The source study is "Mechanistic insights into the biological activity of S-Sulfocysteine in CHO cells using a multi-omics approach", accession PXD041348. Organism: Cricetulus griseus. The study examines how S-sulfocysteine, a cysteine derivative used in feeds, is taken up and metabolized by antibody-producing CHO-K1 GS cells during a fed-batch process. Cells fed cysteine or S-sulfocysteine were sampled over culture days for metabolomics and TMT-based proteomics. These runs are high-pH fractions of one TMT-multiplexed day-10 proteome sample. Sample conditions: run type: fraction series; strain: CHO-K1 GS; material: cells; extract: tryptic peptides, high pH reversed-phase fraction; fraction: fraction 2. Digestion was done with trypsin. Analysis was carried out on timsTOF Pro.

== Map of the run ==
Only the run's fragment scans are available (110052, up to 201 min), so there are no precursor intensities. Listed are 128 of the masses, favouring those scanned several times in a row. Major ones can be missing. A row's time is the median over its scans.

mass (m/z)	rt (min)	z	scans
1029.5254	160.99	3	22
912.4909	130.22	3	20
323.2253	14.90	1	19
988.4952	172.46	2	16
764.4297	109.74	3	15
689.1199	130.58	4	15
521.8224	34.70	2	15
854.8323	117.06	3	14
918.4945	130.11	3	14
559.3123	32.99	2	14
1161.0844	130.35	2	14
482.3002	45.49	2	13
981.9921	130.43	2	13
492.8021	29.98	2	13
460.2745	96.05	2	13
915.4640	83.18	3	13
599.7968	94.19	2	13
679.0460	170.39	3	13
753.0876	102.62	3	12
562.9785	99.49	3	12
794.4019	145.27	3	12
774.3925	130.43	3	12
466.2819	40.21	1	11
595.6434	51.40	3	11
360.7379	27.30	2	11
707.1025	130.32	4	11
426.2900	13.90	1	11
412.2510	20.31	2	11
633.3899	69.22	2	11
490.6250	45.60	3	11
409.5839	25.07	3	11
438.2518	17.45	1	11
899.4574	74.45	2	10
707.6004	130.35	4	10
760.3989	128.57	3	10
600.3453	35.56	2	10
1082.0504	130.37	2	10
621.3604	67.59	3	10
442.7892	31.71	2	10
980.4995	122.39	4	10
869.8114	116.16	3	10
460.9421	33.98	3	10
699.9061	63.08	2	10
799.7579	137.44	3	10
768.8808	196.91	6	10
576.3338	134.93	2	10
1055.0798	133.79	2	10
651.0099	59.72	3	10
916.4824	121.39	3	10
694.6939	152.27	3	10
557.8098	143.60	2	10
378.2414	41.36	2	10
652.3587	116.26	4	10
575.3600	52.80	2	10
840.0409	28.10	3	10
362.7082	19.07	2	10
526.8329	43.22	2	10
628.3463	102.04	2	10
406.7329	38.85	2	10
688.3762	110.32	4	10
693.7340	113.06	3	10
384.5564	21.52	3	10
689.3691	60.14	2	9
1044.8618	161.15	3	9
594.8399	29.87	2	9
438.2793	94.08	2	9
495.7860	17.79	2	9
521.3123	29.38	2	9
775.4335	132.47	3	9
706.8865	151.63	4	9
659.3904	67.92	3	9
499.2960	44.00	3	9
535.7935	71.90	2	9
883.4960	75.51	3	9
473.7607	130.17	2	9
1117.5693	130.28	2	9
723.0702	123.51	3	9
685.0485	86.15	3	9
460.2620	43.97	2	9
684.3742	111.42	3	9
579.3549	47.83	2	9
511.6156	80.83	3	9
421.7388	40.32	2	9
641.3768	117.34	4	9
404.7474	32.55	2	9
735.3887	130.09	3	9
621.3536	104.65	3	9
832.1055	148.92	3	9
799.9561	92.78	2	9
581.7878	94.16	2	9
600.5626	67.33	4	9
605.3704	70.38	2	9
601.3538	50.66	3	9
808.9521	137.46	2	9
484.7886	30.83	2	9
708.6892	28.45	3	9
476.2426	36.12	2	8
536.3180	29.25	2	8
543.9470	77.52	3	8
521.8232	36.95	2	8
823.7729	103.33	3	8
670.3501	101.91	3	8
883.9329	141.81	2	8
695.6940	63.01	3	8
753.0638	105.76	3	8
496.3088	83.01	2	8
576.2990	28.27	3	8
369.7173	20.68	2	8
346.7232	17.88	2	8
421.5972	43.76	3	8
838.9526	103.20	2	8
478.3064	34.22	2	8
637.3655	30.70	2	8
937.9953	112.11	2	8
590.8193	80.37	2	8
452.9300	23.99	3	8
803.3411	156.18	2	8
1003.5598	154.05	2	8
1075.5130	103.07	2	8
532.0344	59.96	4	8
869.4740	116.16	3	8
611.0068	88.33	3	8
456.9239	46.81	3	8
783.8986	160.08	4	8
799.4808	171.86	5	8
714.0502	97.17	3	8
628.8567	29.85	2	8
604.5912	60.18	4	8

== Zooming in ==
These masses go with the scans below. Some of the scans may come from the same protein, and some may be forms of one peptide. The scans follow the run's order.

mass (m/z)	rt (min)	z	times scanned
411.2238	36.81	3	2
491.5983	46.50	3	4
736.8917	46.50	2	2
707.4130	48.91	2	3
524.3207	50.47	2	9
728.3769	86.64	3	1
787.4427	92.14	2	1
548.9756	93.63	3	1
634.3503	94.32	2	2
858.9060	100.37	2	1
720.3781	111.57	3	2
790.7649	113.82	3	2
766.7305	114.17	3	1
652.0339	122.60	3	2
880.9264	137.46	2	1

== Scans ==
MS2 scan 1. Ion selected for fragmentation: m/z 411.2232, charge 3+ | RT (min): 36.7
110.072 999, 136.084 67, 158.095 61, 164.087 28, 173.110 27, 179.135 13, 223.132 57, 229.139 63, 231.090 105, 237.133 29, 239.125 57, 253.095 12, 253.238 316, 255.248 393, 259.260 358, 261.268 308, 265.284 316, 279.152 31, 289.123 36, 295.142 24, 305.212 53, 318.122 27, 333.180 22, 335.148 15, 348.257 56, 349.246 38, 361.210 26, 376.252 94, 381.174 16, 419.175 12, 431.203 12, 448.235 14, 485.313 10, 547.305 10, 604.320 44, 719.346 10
Labelled peaks: 335.15 = y2 +C[Carbamidomethyl]R, 448.24 = y3 +L, 547.31 = y4 +V, 604.32 = y5 +G, 719.35 = y6 +D, 376.25 = b1 +[TMTpro]-A, 158.10 = y1-NH3, 318.12 = y2-NH3, 431.20 = y3-NH3, 348.26 = a1, 485.31 = a2, 110.07 = imm. H, 305.21 = cleaved tag
Sequence: [TMTpro]-AHDGVLC[Carbamidomethyl]R
Conf.: almost certain

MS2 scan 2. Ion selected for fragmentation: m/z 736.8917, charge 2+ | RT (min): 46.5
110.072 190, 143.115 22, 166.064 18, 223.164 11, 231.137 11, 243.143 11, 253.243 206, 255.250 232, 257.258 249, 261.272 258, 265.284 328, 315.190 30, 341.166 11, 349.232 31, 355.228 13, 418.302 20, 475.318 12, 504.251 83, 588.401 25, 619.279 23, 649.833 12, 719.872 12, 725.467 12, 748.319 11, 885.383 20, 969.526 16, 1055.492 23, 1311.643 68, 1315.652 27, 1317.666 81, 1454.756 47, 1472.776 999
Labelled peaks: 504.25 = y4, 619.28 = y5 +D, 748.32 = y6 +E, 885.38 = y7 +H, 1055.49 = y9 +GI, 418.30 = b1 +[TMTpro]-L, 475.32 = b2 +G, 588.40 = b3 +I, 725.47 = b4 +H, 969.53 = b6 +ED, 649.83 = b9²⁺ +SQN, 1472.78 = prec, 110.07 = imm. H
Sequence: [TMTpro]-LGIHEDSQNR
Conf.: highly likely

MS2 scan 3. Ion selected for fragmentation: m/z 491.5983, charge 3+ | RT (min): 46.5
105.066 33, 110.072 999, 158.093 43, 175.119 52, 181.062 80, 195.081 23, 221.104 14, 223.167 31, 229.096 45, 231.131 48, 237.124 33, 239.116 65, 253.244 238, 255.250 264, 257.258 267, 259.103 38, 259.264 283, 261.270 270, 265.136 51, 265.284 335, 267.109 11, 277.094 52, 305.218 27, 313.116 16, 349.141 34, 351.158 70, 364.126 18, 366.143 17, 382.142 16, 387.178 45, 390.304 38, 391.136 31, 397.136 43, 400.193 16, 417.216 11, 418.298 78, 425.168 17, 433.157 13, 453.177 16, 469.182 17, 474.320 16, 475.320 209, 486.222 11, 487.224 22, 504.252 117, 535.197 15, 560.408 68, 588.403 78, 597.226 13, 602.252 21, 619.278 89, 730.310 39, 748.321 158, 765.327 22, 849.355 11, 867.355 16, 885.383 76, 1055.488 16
Same neutral mass as scan 2, at another charge and at about the same time. Recurring here: that scan's b1, b2, b3, y4, y5, y6, y7 and y9.
Labelled peaks: 175.12 = y1 +R, 417.22 = y3 +QN, 504.25 = y4 +S, 619.28 = y5 +D, 748.32 = y6 +E, 885.38 = y7 +H, 1055.49 = y9 +GI, 418.30 = b1 +[TMTpro]-L, 475.32 = b2 +G, 588.40 = b3 +I, 158.09 = y1-NH3, 400.19 = y3-NH3, 487.22 = y4-NH3, 602.25 = y5-NH3, 730.31 = y6-H2O, 390.30 = a1, 560.41 = a3, 239.12 = internal HE-CO, 267.11 = internal HE, 110.07 = imm. H
Sequence: [TMTpro]-LGIHEDSQNR
Conf.: almost certain

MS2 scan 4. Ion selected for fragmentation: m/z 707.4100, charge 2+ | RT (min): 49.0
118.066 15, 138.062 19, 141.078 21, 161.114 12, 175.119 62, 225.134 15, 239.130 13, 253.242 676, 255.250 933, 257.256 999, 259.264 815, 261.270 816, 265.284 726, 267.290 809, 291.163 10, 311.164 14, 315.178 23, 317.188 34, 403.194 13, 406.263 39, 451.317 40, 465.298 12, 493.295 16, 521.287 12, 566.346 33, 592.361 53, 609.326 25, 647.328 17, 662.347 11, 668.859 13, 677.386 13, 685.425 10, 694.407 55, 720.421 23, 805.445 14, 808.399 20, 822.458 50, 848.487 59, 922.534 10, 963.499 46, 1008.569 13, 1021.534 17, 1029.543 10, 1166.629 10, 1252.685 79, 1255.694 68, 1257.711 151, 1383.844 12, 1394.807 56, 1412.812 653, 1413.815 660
Labelled peaks: 451.32 = y1 +K[TMTpro], 566.35 = y2 +D, 694.41 = y3 +Q, 822.46 = y4 +Q, 1008.57 = y6 +SV, 406.26 = b1 +[TMTpro]-T, 493.30 = b2 +S, 592.36 = b3 +V, 720.42 = b4 +Q, 848.49 = b5 +Q, 963.50 = b6 +D, 677.39 = y3-NH3, 805.45 = y4-NH3, 465.30 = a2, 1413.82 = prec
Sequence: [TMTpro]-TSVQQDK[TMTpro]
Conf.: highly likely

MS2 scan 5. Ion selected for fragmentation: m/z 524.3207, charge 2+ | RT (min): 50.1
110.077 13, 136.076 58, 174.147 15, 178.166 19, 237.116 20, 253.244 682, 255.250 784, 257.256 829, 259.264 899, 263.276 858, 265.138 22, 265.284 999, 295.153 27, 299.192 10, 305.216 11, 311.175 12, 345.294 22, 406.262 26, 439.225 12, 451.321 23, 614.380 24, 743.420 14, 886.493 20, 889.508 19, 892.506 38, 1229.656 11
Labelled peaks: no assignments
Sequence: no confident match

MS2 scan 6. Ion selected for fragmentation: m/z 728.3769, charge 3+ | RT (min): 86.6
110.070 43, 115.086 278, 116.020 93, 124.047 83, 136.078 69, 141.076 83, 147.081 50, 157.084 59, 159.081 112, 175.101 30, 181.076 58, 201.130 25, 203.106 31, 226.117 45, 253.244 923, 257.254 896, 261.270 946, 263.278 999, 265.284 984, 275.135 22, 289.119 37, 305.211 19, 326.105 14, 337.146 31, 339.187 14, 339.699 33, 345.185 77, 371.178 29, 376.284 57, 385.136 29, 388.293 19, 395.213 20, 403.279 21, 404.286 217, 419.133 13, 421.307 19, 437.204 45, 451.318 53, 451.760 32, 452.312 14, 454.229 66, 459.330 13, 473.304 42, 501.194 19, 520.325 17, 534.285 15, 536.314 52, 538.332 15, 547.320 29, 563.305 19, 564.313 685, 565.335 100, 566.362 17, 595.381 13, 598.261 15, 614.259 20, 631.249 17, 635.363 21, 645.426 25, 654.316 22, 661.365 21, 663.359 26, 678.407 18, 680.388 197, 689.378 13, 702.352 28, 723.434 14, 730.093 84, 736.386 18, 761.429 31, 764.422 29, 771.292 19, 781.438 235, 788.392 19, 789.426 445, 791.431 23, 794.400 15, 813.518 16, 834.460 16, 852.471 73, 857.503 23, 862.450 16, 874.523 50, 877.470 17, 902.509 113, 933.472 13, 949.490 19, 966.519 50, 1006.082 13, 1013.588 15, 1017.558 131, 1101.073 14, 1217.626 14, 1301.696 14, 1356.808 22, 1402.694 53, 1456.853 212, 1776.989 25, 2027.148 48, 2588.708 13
Labelled peaks: 451.32 = y1 +K[TMTpro], 680.39 = y3 +DN, 781.44 = y4 +T, 852.47 = y5 +A, 966.52 = y6 +N, 404.29 = b1 +[TMTpro]-V, 564.31 = b2 +C[Carbamidomethyl], 661.37 = b3 +P, 789.43 = b4 +Q, 902.51 = b5 +I, 1217.63 = b8 +DAE, 1402.69 = b10 +NA, 663.36 = y3-NH3, 834.46 = y5-H2O, 949.49 = y6-NH3, 376.28 = a1, 536.31 = a2, 761.43 = a4, 454.23 = internal PQID
Sequence: [TMTpro]-VC[Carbamidomethyl]PQIDAENATDNK[TMTpro]
Conf.: almost certain

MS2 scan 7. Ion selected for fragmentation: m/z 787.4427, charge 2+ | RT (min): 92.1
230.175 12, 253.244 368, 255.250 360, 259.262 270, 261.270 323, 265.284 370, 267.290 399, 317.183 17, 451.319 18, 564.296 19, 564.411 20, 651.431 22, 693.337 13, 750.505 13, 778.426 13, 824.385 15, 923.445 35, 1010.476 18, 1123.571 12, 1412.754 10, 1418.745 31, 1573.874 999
Labelled peaks: 451.32 = y1 +K[TMTpro], 564.41 = y2 +L, 651.43 = y3 +S, 750.51 = y4 +V, 564.30 = b3 +[TMTpro]-SGD, 693.34 = b4 +E, 824.39 = b5 +M, 923.45 = b6 +V, 1010.48 = b7 +S, 1123.57 = b8 +L, 778.43 = prec-H2O²⁺, 1573.87 = prec
Sequence: [TMTpro]-SGDEMVSLK[TMTpro]
Conf.: highly likely

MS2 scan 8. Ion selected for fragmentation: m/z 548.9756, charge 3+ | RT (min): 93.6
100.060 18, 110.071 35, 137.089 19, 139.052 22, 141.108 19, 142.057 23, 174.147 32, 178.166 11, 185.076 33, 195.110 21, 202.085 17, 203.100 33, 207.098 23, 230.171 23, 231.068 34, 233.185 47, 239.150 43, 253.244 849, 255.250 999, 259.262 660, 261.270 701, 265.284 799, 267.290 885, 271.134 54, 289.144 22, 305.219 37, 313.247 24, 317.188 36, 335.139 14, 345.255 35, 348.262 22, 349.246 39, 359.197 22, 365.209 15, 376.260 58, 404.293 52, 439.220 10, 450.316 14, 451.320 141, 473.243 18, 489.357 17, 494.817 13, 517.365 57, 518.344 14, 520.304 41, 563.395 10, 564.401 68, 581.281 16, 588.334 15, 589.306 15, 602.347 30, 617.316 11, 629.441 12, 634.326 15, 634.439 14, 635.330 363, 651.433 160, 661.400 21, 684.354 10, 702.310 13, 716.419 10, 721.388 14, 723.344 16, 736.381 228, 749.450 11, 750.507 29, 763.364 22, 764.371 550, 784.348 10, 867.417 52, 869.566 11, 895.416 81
Against scan 7, this peptide measures about 71.03 Da heavier. Recurring here: that scan's y1, y2, y3 and y4. Shifted by that mass: that scan's b3 to 635.33 (b4 here), b4 to 764.37 (b5 here), b5 to 895.42 (b6 here).
Labelled peaks: 451.32 = y1 +K[TMTpro], 564.40 = y2 +L, 651.43 = y3 +S, 750.51 = y4 +V, 520.30 = b3 +[TMTpro]-ASG, 635.33 = b4 +D, 764.37 = b5 +E, 895.42 = b6 +M, 617.32 = b4-H2O, 348.26 = a1, 736.38 = a5, 867.42 = a6
Sequence: [TMTpro]-ASGDEMVSLK[TMTpro]
Conf.: almost certain

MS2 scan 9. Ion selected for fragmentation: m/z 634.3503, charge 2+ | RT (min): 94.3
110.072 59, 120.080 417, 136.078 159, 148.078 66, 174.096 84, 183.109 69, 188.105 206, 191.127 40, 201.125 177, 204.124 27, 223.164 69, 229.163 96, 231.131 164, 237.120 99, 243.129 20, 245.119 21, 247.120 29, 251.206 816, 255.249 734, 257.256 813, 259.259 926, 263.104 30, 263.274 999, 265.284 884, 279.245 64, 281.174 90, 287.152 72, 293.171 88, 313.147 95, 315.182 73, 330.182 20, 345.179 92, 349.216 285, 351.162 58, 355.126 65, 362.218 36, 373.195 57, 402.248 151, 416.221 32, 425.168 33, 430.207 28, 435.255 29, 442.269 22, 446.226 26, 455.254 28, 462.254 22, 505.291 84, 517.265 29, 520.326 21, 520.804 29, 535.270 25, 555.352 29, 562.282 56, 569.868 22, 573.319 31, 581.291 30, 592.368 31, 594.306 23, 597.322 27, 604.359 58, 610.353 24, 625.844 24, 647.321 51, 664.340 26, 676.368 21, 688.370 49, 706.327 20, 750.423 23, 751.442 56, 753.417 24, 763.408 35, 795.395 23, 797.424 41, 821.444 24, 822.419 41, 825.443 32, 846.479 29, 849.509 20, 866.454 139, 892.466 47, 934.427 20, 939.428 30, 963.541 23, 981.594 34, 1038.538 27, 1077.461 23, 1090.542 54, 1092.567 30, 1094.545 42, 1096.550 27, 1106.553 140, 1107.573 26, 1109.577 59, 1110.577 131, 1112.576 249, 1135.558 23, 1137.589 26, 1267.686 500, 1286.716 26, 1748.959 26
Labelled peaks: 402.25 = y3 +LNR, 517.27 = y4 +D, 664.34 = y5 +F, 763.41 = y6 +V, 892.47 = y7 +E, 505.29 = b2 +[TMTpro]-AE, 604.36 = b3 +V, 751.44 = b4 +F, 866.45 = b5 +D, 647.32 = y5-NH3, 625.84 = prec-NH3²⁺, 1267.69 = prec, 120.08 = imm. F
Sequence: [TMTpro]-AEVFDLNR
Conf.: about even

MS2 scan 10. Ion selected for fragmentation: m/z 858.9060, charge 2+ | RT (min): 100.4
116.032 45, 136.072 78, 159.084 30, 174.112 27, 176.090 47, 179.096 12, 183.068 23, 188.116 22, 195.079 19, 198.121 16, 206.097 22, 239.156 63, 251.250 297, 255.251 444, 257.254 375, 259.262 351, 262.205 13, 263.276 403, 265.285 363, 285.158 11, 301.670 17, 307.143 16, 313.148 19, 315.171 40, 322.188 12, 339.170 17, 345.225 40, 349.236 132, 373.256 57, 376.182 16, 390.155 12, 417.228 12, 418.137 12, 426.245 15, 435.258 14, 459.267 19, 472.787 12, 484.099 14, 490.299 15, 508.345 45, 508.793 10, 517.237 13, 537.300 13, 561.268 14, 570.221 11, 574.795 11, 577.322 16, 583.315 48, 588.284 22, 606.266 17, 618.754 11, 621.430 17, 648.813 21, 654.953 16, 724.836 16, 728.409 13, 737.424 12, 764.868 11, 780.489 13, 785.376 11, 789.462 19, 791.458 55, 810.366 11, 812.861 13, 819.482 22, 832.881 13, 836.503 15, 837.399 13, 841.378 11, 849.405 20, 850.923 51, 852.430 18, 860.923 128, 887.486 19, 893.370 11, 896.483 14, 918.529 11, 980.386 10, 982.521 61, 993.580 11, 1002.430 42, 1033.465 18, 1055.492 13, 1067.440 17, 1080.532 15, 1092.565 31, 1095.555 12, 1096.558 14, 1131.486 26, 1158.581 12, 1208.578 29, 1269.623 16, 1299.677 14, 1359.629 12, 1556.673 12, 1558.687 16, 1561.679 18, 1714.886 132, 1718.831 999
Labelled peaks: no assignments
Sequence: not identified

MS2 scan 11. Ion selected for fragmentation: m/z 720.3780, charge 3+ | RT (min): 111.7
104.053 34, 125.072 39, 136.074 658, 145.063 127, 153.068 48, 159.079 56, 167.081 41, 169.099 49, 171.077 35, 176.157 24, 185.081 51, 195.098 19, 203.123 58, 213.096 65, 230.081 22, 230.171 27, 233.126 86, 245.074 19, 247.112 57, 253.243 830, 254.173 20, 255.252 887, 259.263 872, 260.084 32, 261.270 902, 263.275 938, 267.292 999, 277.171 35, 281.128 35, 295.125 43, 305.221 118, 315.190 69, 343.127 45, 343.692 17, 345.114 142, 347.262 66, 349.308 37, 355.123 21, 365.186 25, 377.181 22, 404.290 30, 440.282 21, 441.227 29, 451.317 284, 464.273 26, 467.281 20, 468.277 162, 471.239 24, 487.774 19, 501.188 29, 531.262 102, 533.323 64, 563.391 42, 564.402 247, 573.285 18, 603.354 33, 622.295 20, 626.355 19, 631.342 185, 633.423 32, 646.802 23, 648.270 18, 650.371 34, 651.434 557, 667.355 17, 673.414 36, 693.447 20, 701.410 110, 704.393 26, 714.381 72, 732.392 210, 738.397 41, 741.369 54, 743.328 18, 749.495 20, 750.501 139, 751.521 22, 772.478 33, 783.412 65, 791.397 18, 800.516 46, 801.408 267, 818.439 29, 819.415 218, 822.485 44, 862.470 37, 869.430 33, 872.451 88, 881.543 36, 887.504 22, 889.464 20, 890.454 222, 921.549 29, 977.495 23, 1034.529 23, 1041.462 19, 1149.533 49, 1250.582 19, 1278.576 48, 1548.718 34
Compared with scan 8, the neutral mass is about 514.21 Da heavier. The peaks in common include that scan's y1, y2, y3 and y4. Shifted by that mass: scan 8's b4 to 1149.53 (b8 here), b5 to 1278.58 (b9 here).
Labelled peaks: 451.32 = y1 +K[TMTpro], 564.40 = y2 +L, 651.43 = y3 +S, 750.50 = y4 +V, 881.54 = y5 +M, 468.28 = b1 +[TMTpro]-Y, 631.34 = b2 +Y, 732.39 = b3 +T, 819.42 = b4 +S, 890.45 = b5 +A, 977.50 = b6 +S, 1149.53 = b8 +GD, 1278.58 = b9 +E, 633.42 = y3-H2O, 801.41 = b4-H2O, 872.45 = b5-H2O, 440.28 = a1, 704.39 = a3, 1250.58 = a9, 104.05 = imm. M, 136.07 = imm. Y
Sequence: [TMTpro]-YYTSASGDEMVSLK[TMTpro]
Conf.: almost certain

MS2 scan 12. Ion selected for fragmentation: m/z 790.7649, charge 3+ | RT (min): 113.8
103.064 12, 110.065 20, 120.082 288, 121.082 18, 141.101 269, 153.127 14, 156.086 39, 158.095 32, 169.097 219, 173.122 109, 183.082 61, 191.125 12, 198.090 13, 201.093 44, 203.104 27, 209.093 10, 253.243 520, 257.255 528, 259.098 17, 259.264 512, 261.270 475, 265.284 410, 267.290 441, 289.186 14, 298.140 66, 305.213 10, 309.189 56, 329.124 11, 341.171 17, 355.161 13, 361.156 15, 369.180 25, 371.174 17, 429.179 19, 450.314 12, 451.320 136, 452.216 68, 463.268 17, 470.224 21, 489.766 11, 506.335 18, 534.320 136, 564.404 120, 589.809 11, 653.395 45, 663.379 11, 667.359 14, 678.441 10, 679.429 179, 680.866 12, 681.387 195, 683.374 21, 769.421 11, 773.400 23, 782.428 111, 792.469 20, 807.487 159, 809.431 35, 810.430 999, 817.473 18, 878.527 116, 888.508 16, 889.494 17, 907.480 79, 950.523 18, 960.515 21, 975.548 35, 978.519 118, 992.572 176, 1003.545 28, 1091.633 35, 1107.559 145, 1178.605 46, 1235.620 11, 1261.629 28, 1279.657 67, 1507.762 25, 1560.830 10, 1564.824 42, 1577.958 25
Labelled peaks: 451.32 = y1 +K[TMTpro], 564.40 = y2 +L, 679.43 = y3 +D, 807.49 = y4 +Q, 878.53 = y5 +A, 992.57 = y6 +N, 1091.63 = y7 +V, 1560.83 = y12, 534.32 = b3 +[TMTpro]-TGA, 681.39 = b4 +F, 810.43 = b5 +E, 907.48 = b6 +P, 978.52 = b7 +A, 1107.56 = b8 +E, 1178.61 = b9 +A, 1279.66 = b10 +T, 975.55 = y6-NH3, 663.38 = b4-H2O, 960.52 = b7-H2O, 1261.63 = b10-H2O, 653.40 = a4, 950.52 = a7, 298.14 = internal EPA, 470.22 = internal PAEAT, 120.08 = imm. F, 305.21 = cleaved tag
Sequence: [TMTpro]-TGAFEPAEATVNAQDLK[TMTpro]
Conf.: almost certain

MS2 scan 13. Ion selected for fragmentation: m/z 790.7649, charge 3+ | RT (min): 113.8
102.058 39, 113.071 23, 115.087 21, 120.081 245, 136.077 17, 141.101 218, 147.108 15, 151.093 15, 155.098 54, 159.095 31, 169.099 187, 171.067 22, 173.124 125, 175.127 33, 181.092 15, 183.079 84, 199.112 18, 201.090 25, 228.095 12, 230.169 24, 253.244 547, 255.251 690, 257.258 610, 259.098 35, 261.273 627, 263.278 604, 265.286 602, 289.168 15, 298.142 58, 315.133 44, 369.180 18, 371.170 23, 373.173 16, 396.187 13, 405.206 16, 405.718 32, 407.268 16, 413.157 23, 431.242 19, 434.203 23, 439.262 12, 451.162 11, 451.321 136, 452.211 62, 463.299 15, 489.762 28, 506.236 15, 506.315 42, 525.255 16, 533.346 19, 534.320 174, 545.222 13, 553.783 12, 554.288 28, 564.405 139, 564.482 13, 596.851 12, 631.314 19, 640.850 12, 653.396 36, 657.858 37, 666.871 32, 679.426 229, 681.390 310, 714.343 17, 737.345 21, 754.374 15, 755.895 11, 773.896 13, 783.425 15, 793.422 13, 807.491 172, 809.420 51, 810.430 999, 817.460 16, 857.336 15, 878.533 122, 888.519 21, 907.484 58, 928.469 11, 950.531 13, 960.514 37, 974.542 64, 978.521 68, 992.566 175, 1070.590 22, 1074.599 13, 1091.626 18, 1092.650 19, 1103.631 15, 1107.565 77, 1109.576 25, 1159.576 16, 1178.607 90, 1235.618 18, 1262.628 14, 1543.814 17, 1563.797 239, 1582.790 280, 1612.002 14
Same precursor as scan 12 and at about the same time. The peaks in common include that scan's b9, y1, y2, y3, y4, y5, y6 and y7.
Labelled peaks: 451.32 = y1 +K[TMTpro], 564.41 = y2 +L, 679.43 = y3 +D, 807.49 = y4 +Q, 878.53 = y5 +A, 992.57 = y6 +N, 1091.63 = y7 +V, 596.85 = y8²⁺ +T, 534.32 = b3 +[TMTpro]-TGA, 681.39 = b4 +F, 810.43 = b5 +E, 907.48 = b6 +P, 978.52 = b7 +A, 1107.57 = b8 +E, 1178.61 = b9 +A, 1563.80 = b13, 1074.60 = y7-NH3, 1543.81 = y12-NH3, 960.51 = b7-H2O, 653.40 = a4, 950.53 = a7, 298.14 = internal EPA, 369.18 = internal PAEA, 373.17 = internal AEAT, 120.08 = imm. F
Sequence: [TMTpro]-TGAFEPAEATVNAQDLK[TMTpro]
Conf.: almost certain

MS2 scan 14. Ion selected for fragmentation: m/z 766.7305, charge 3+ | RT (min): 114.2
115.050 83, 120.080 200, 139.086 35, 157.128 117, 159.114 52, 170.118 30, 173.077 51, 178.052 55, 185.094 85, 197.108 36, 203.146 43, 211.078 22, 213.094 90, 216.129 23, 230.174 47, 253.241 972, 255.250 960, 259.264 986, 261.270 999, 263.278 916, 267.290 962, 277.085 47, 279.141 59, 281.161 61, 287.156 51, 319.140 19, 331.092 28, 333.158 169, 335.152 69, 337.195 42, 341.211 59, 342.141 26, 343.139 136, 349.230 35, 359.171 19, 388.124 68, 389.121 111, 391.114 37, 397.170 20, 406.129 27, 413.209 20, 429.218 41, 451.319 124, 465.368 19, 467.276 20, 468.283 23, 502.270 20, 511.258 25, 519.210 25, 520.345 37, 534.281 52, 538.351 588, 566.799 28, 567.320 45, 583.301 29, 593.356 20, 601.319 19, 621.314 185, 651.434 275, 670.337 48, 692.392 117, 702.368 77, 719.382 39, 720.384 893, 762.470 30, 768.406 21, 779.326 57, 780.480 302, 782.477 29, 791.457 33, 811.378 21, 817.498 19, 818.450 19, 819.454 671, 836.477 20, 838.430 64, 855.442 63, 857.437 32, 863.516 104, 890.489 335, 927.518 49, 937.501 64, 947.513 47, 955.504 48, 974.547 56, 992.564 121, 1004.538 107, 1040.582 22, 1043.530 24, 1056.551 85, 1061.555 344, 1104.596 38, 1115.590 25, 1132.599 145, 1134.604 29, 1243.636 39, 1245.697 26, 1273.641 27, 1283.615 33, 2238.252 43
Labelled peaks: 451.32 = y1 +K[TMTpro], 538.35 = y2 +S, 768.41 = y4 +DD, 855.44 = y5 +S, 468.28 = b1 +[TMTpro]-Y, 583.30 = b2 +D, 670.34 = b3 +S, 955.50 = b6 +VSV, 1273.64 = b9 +FNG, 520.35 = y2-H2O, 838.43 = b5-H2O, 937.50 = b6-H2O, 120.08 = imm. F
Sequence: [TMTpro]-YDSVSVFNGAVSDDSK[TMTpro]
Conf.: highly likely

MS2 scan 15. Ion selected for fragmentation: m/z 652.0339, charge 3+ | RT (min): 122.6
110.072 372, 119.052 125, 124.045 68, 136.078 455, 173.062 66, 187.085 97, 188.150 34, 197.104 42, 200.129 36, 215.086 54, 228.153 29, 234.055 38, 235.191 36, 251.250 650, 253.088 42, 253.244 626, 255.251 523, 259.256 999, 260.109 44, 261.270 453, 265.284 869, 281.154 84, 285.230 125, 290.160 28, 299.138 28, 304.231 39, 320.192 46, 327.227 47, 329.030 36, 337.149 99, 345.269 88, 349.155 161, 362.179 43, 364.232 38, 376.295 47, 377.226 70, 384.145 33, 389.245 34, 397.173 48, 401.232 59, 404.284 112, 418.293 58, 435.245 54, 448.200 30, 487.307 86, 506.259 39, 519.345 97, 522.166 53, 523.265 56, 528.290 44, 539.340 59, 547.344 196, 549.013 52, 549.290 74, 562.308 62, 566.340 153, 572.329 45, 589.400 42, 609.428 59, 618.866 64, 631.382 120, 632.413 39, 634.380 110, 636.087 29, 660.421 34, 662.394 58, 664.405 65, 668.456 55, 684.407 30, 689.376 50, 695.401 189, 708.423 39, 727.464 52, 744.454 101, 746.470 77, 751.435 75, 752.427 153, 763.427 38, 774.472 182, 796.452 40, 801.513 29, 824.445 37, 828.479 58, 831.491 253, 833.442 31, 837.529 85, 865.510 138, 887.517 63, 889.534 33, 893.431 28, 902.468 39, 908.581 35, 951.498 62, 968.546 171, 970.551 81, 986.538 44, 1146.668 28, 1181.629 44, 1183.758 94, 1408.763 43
Labelled peaks: 389.25 = y3 +TLR, 631.38 = y5 +IE, 744.45 = y6 +I, 831.49 = y7 +S, 968.55 = y8 +H, 418.29 = b1 +[TMTpro]-L, 547.34 = b2 +E, 660.42 = b3 +I, 774.47 = b4 +N, 986.54 = b6 +PD, 562.31 = b7²⁺ +H, 519.35 = a2, 746.47 = a4, 110.07 = imm. H
Sequence: [TMTpro]-LEINPDHSIIETLR
Conf.: highly likely

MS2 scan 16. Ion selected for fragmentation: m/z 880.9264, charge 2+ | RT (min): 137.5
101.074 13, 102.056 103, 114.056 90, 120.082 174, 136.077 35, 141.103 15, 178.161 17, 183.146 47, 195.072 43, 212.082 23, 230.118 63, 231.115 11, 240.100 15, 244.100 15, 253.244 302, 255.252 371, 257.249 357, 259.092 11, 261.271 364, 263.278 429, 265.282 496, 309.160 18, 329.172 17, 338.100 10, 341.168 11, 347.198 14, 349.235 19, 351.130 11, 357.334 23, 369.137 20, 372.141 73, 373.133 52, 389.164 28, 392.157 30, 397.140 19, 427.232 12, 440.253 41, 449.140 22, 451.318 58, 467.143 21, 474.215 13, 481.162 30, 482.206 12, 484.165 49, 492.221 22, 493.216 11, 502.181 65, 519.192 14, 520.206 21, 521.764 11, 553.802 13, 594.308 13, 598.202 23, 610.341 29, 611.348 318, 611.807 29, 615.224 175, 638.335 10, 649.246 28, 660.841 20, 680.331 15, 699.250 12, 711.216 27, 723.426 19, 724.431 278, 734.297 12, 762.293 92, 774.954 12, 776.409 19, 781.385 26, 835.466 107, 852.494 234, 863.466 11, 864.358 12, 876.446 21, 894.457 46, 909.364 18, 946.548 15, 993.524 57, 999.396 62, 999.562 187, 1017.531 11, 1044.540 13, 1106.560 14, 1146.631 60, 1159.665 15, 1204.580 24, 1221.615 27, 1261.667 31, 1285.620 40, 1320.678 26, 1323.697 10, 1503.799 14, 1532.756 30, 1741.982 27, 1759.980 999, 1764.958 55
Labelled peaks: 451.32 = y1 +K[TMTpro], 611.35 = y2 +C[Carbamidomethyl], 724.43 = y3 +L, 852.49 = y4 +Q, 999.56 = y5 +F, 1146.63 = y6 +F, 1261.67 = y7 +D, 114.06 = b1 +[Acetyl]-A, 372.14 = b3 +EE, 615.22 = b5 +QD, 762.29 = b6 +F, 909.36 = b7 +F, 835.47 = y4-NH3, 598.20 = b5-NH3, 734.30 = a6, 373.13 = internal EQD, 502.18 = internal EEQD, 520.21 = internal EQDF, 102.06 = imm. E, 120.08 = imm. F
Sequence: [Acetyl]-AEEQDFFQLC[Carbamidomethyl]K[TMTpro]
Conf.: almost certain

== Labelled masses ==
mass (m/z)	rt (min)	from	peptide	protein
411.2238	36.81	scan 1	[TMTpro]-AHDGVLC[Carbamidomethyl]R	Nle1
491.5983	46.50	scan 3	[TMTpro]-LGIHEDSQNR	HSP90AA1
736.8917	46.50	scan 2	[TMTpro]-LGIHEDSQNR	HSP90AA1
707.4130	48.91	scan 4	[TMTpro]-TSVQQDK[TMTpro]	Kif21a
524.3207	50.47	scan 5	unlabelled	-
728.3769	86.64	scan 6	[TMTpro]-VC[Carbamidomethyl]PQIDAENATDNK[TMTpro]	Kif21a
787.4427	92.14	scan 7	[TMTpro]-SGDEMVSLK[TMTpro]	HSP90AA1
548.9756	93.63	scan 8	[TMTpro]-ASGDEMVSLK[TMTpro]	HSP90AA1
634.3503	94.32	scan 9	[TMTpro]-AEVFDLNR (uncertain)	Klhl22, if the peptide is right
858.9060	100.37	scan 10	unlabelled	-
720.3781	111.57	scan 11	[TMTpro]-YYTSASGDEMVSLK[TMTpro]	HSP90AA1
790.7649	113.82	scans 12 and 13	[TMTpro]-TGAFEPAEATVNAQDLK[TMTpro]	Nle1
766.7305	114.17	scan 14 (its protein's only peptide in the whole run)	[TMTpro]-YDSVSVFNGAVSDDSK[TMTpro]	Procollagen C-endopeptidase enhancer 1 (G3I664) (rests on one peptide)
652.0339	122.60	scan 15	[TMTpro]-LEINPDHSIIETLR	HSP90AA1
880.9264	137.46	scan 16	[Acetyl]-AEEQDFFQLC[Carbamidomethyl]K[TMTpro]	Klhl22

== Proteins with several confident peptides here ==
- Scans 1, 12 and 13: 2 peptides of Notchless protein homolog 1 (Nle1, A0A9J7GD12). These scans cover residues 276-283 and 305-321 of its 487 residues.
- Scans 2, 3, 7, 8, 11 and 15: 5 peptides of Heat shock protein HSP 90-alpha (HSP90AA1, P46633). These scans cover residues 448-457, 466-479 and 635-648 of its 733 residues.
- Scans 4 and 6: 2 peptides of Kinesin-like protein KIF21A (Kif21a, A0A8C2QGJ4). These scans cover residues 239-252 and 1299-1305 of its 1672 residues.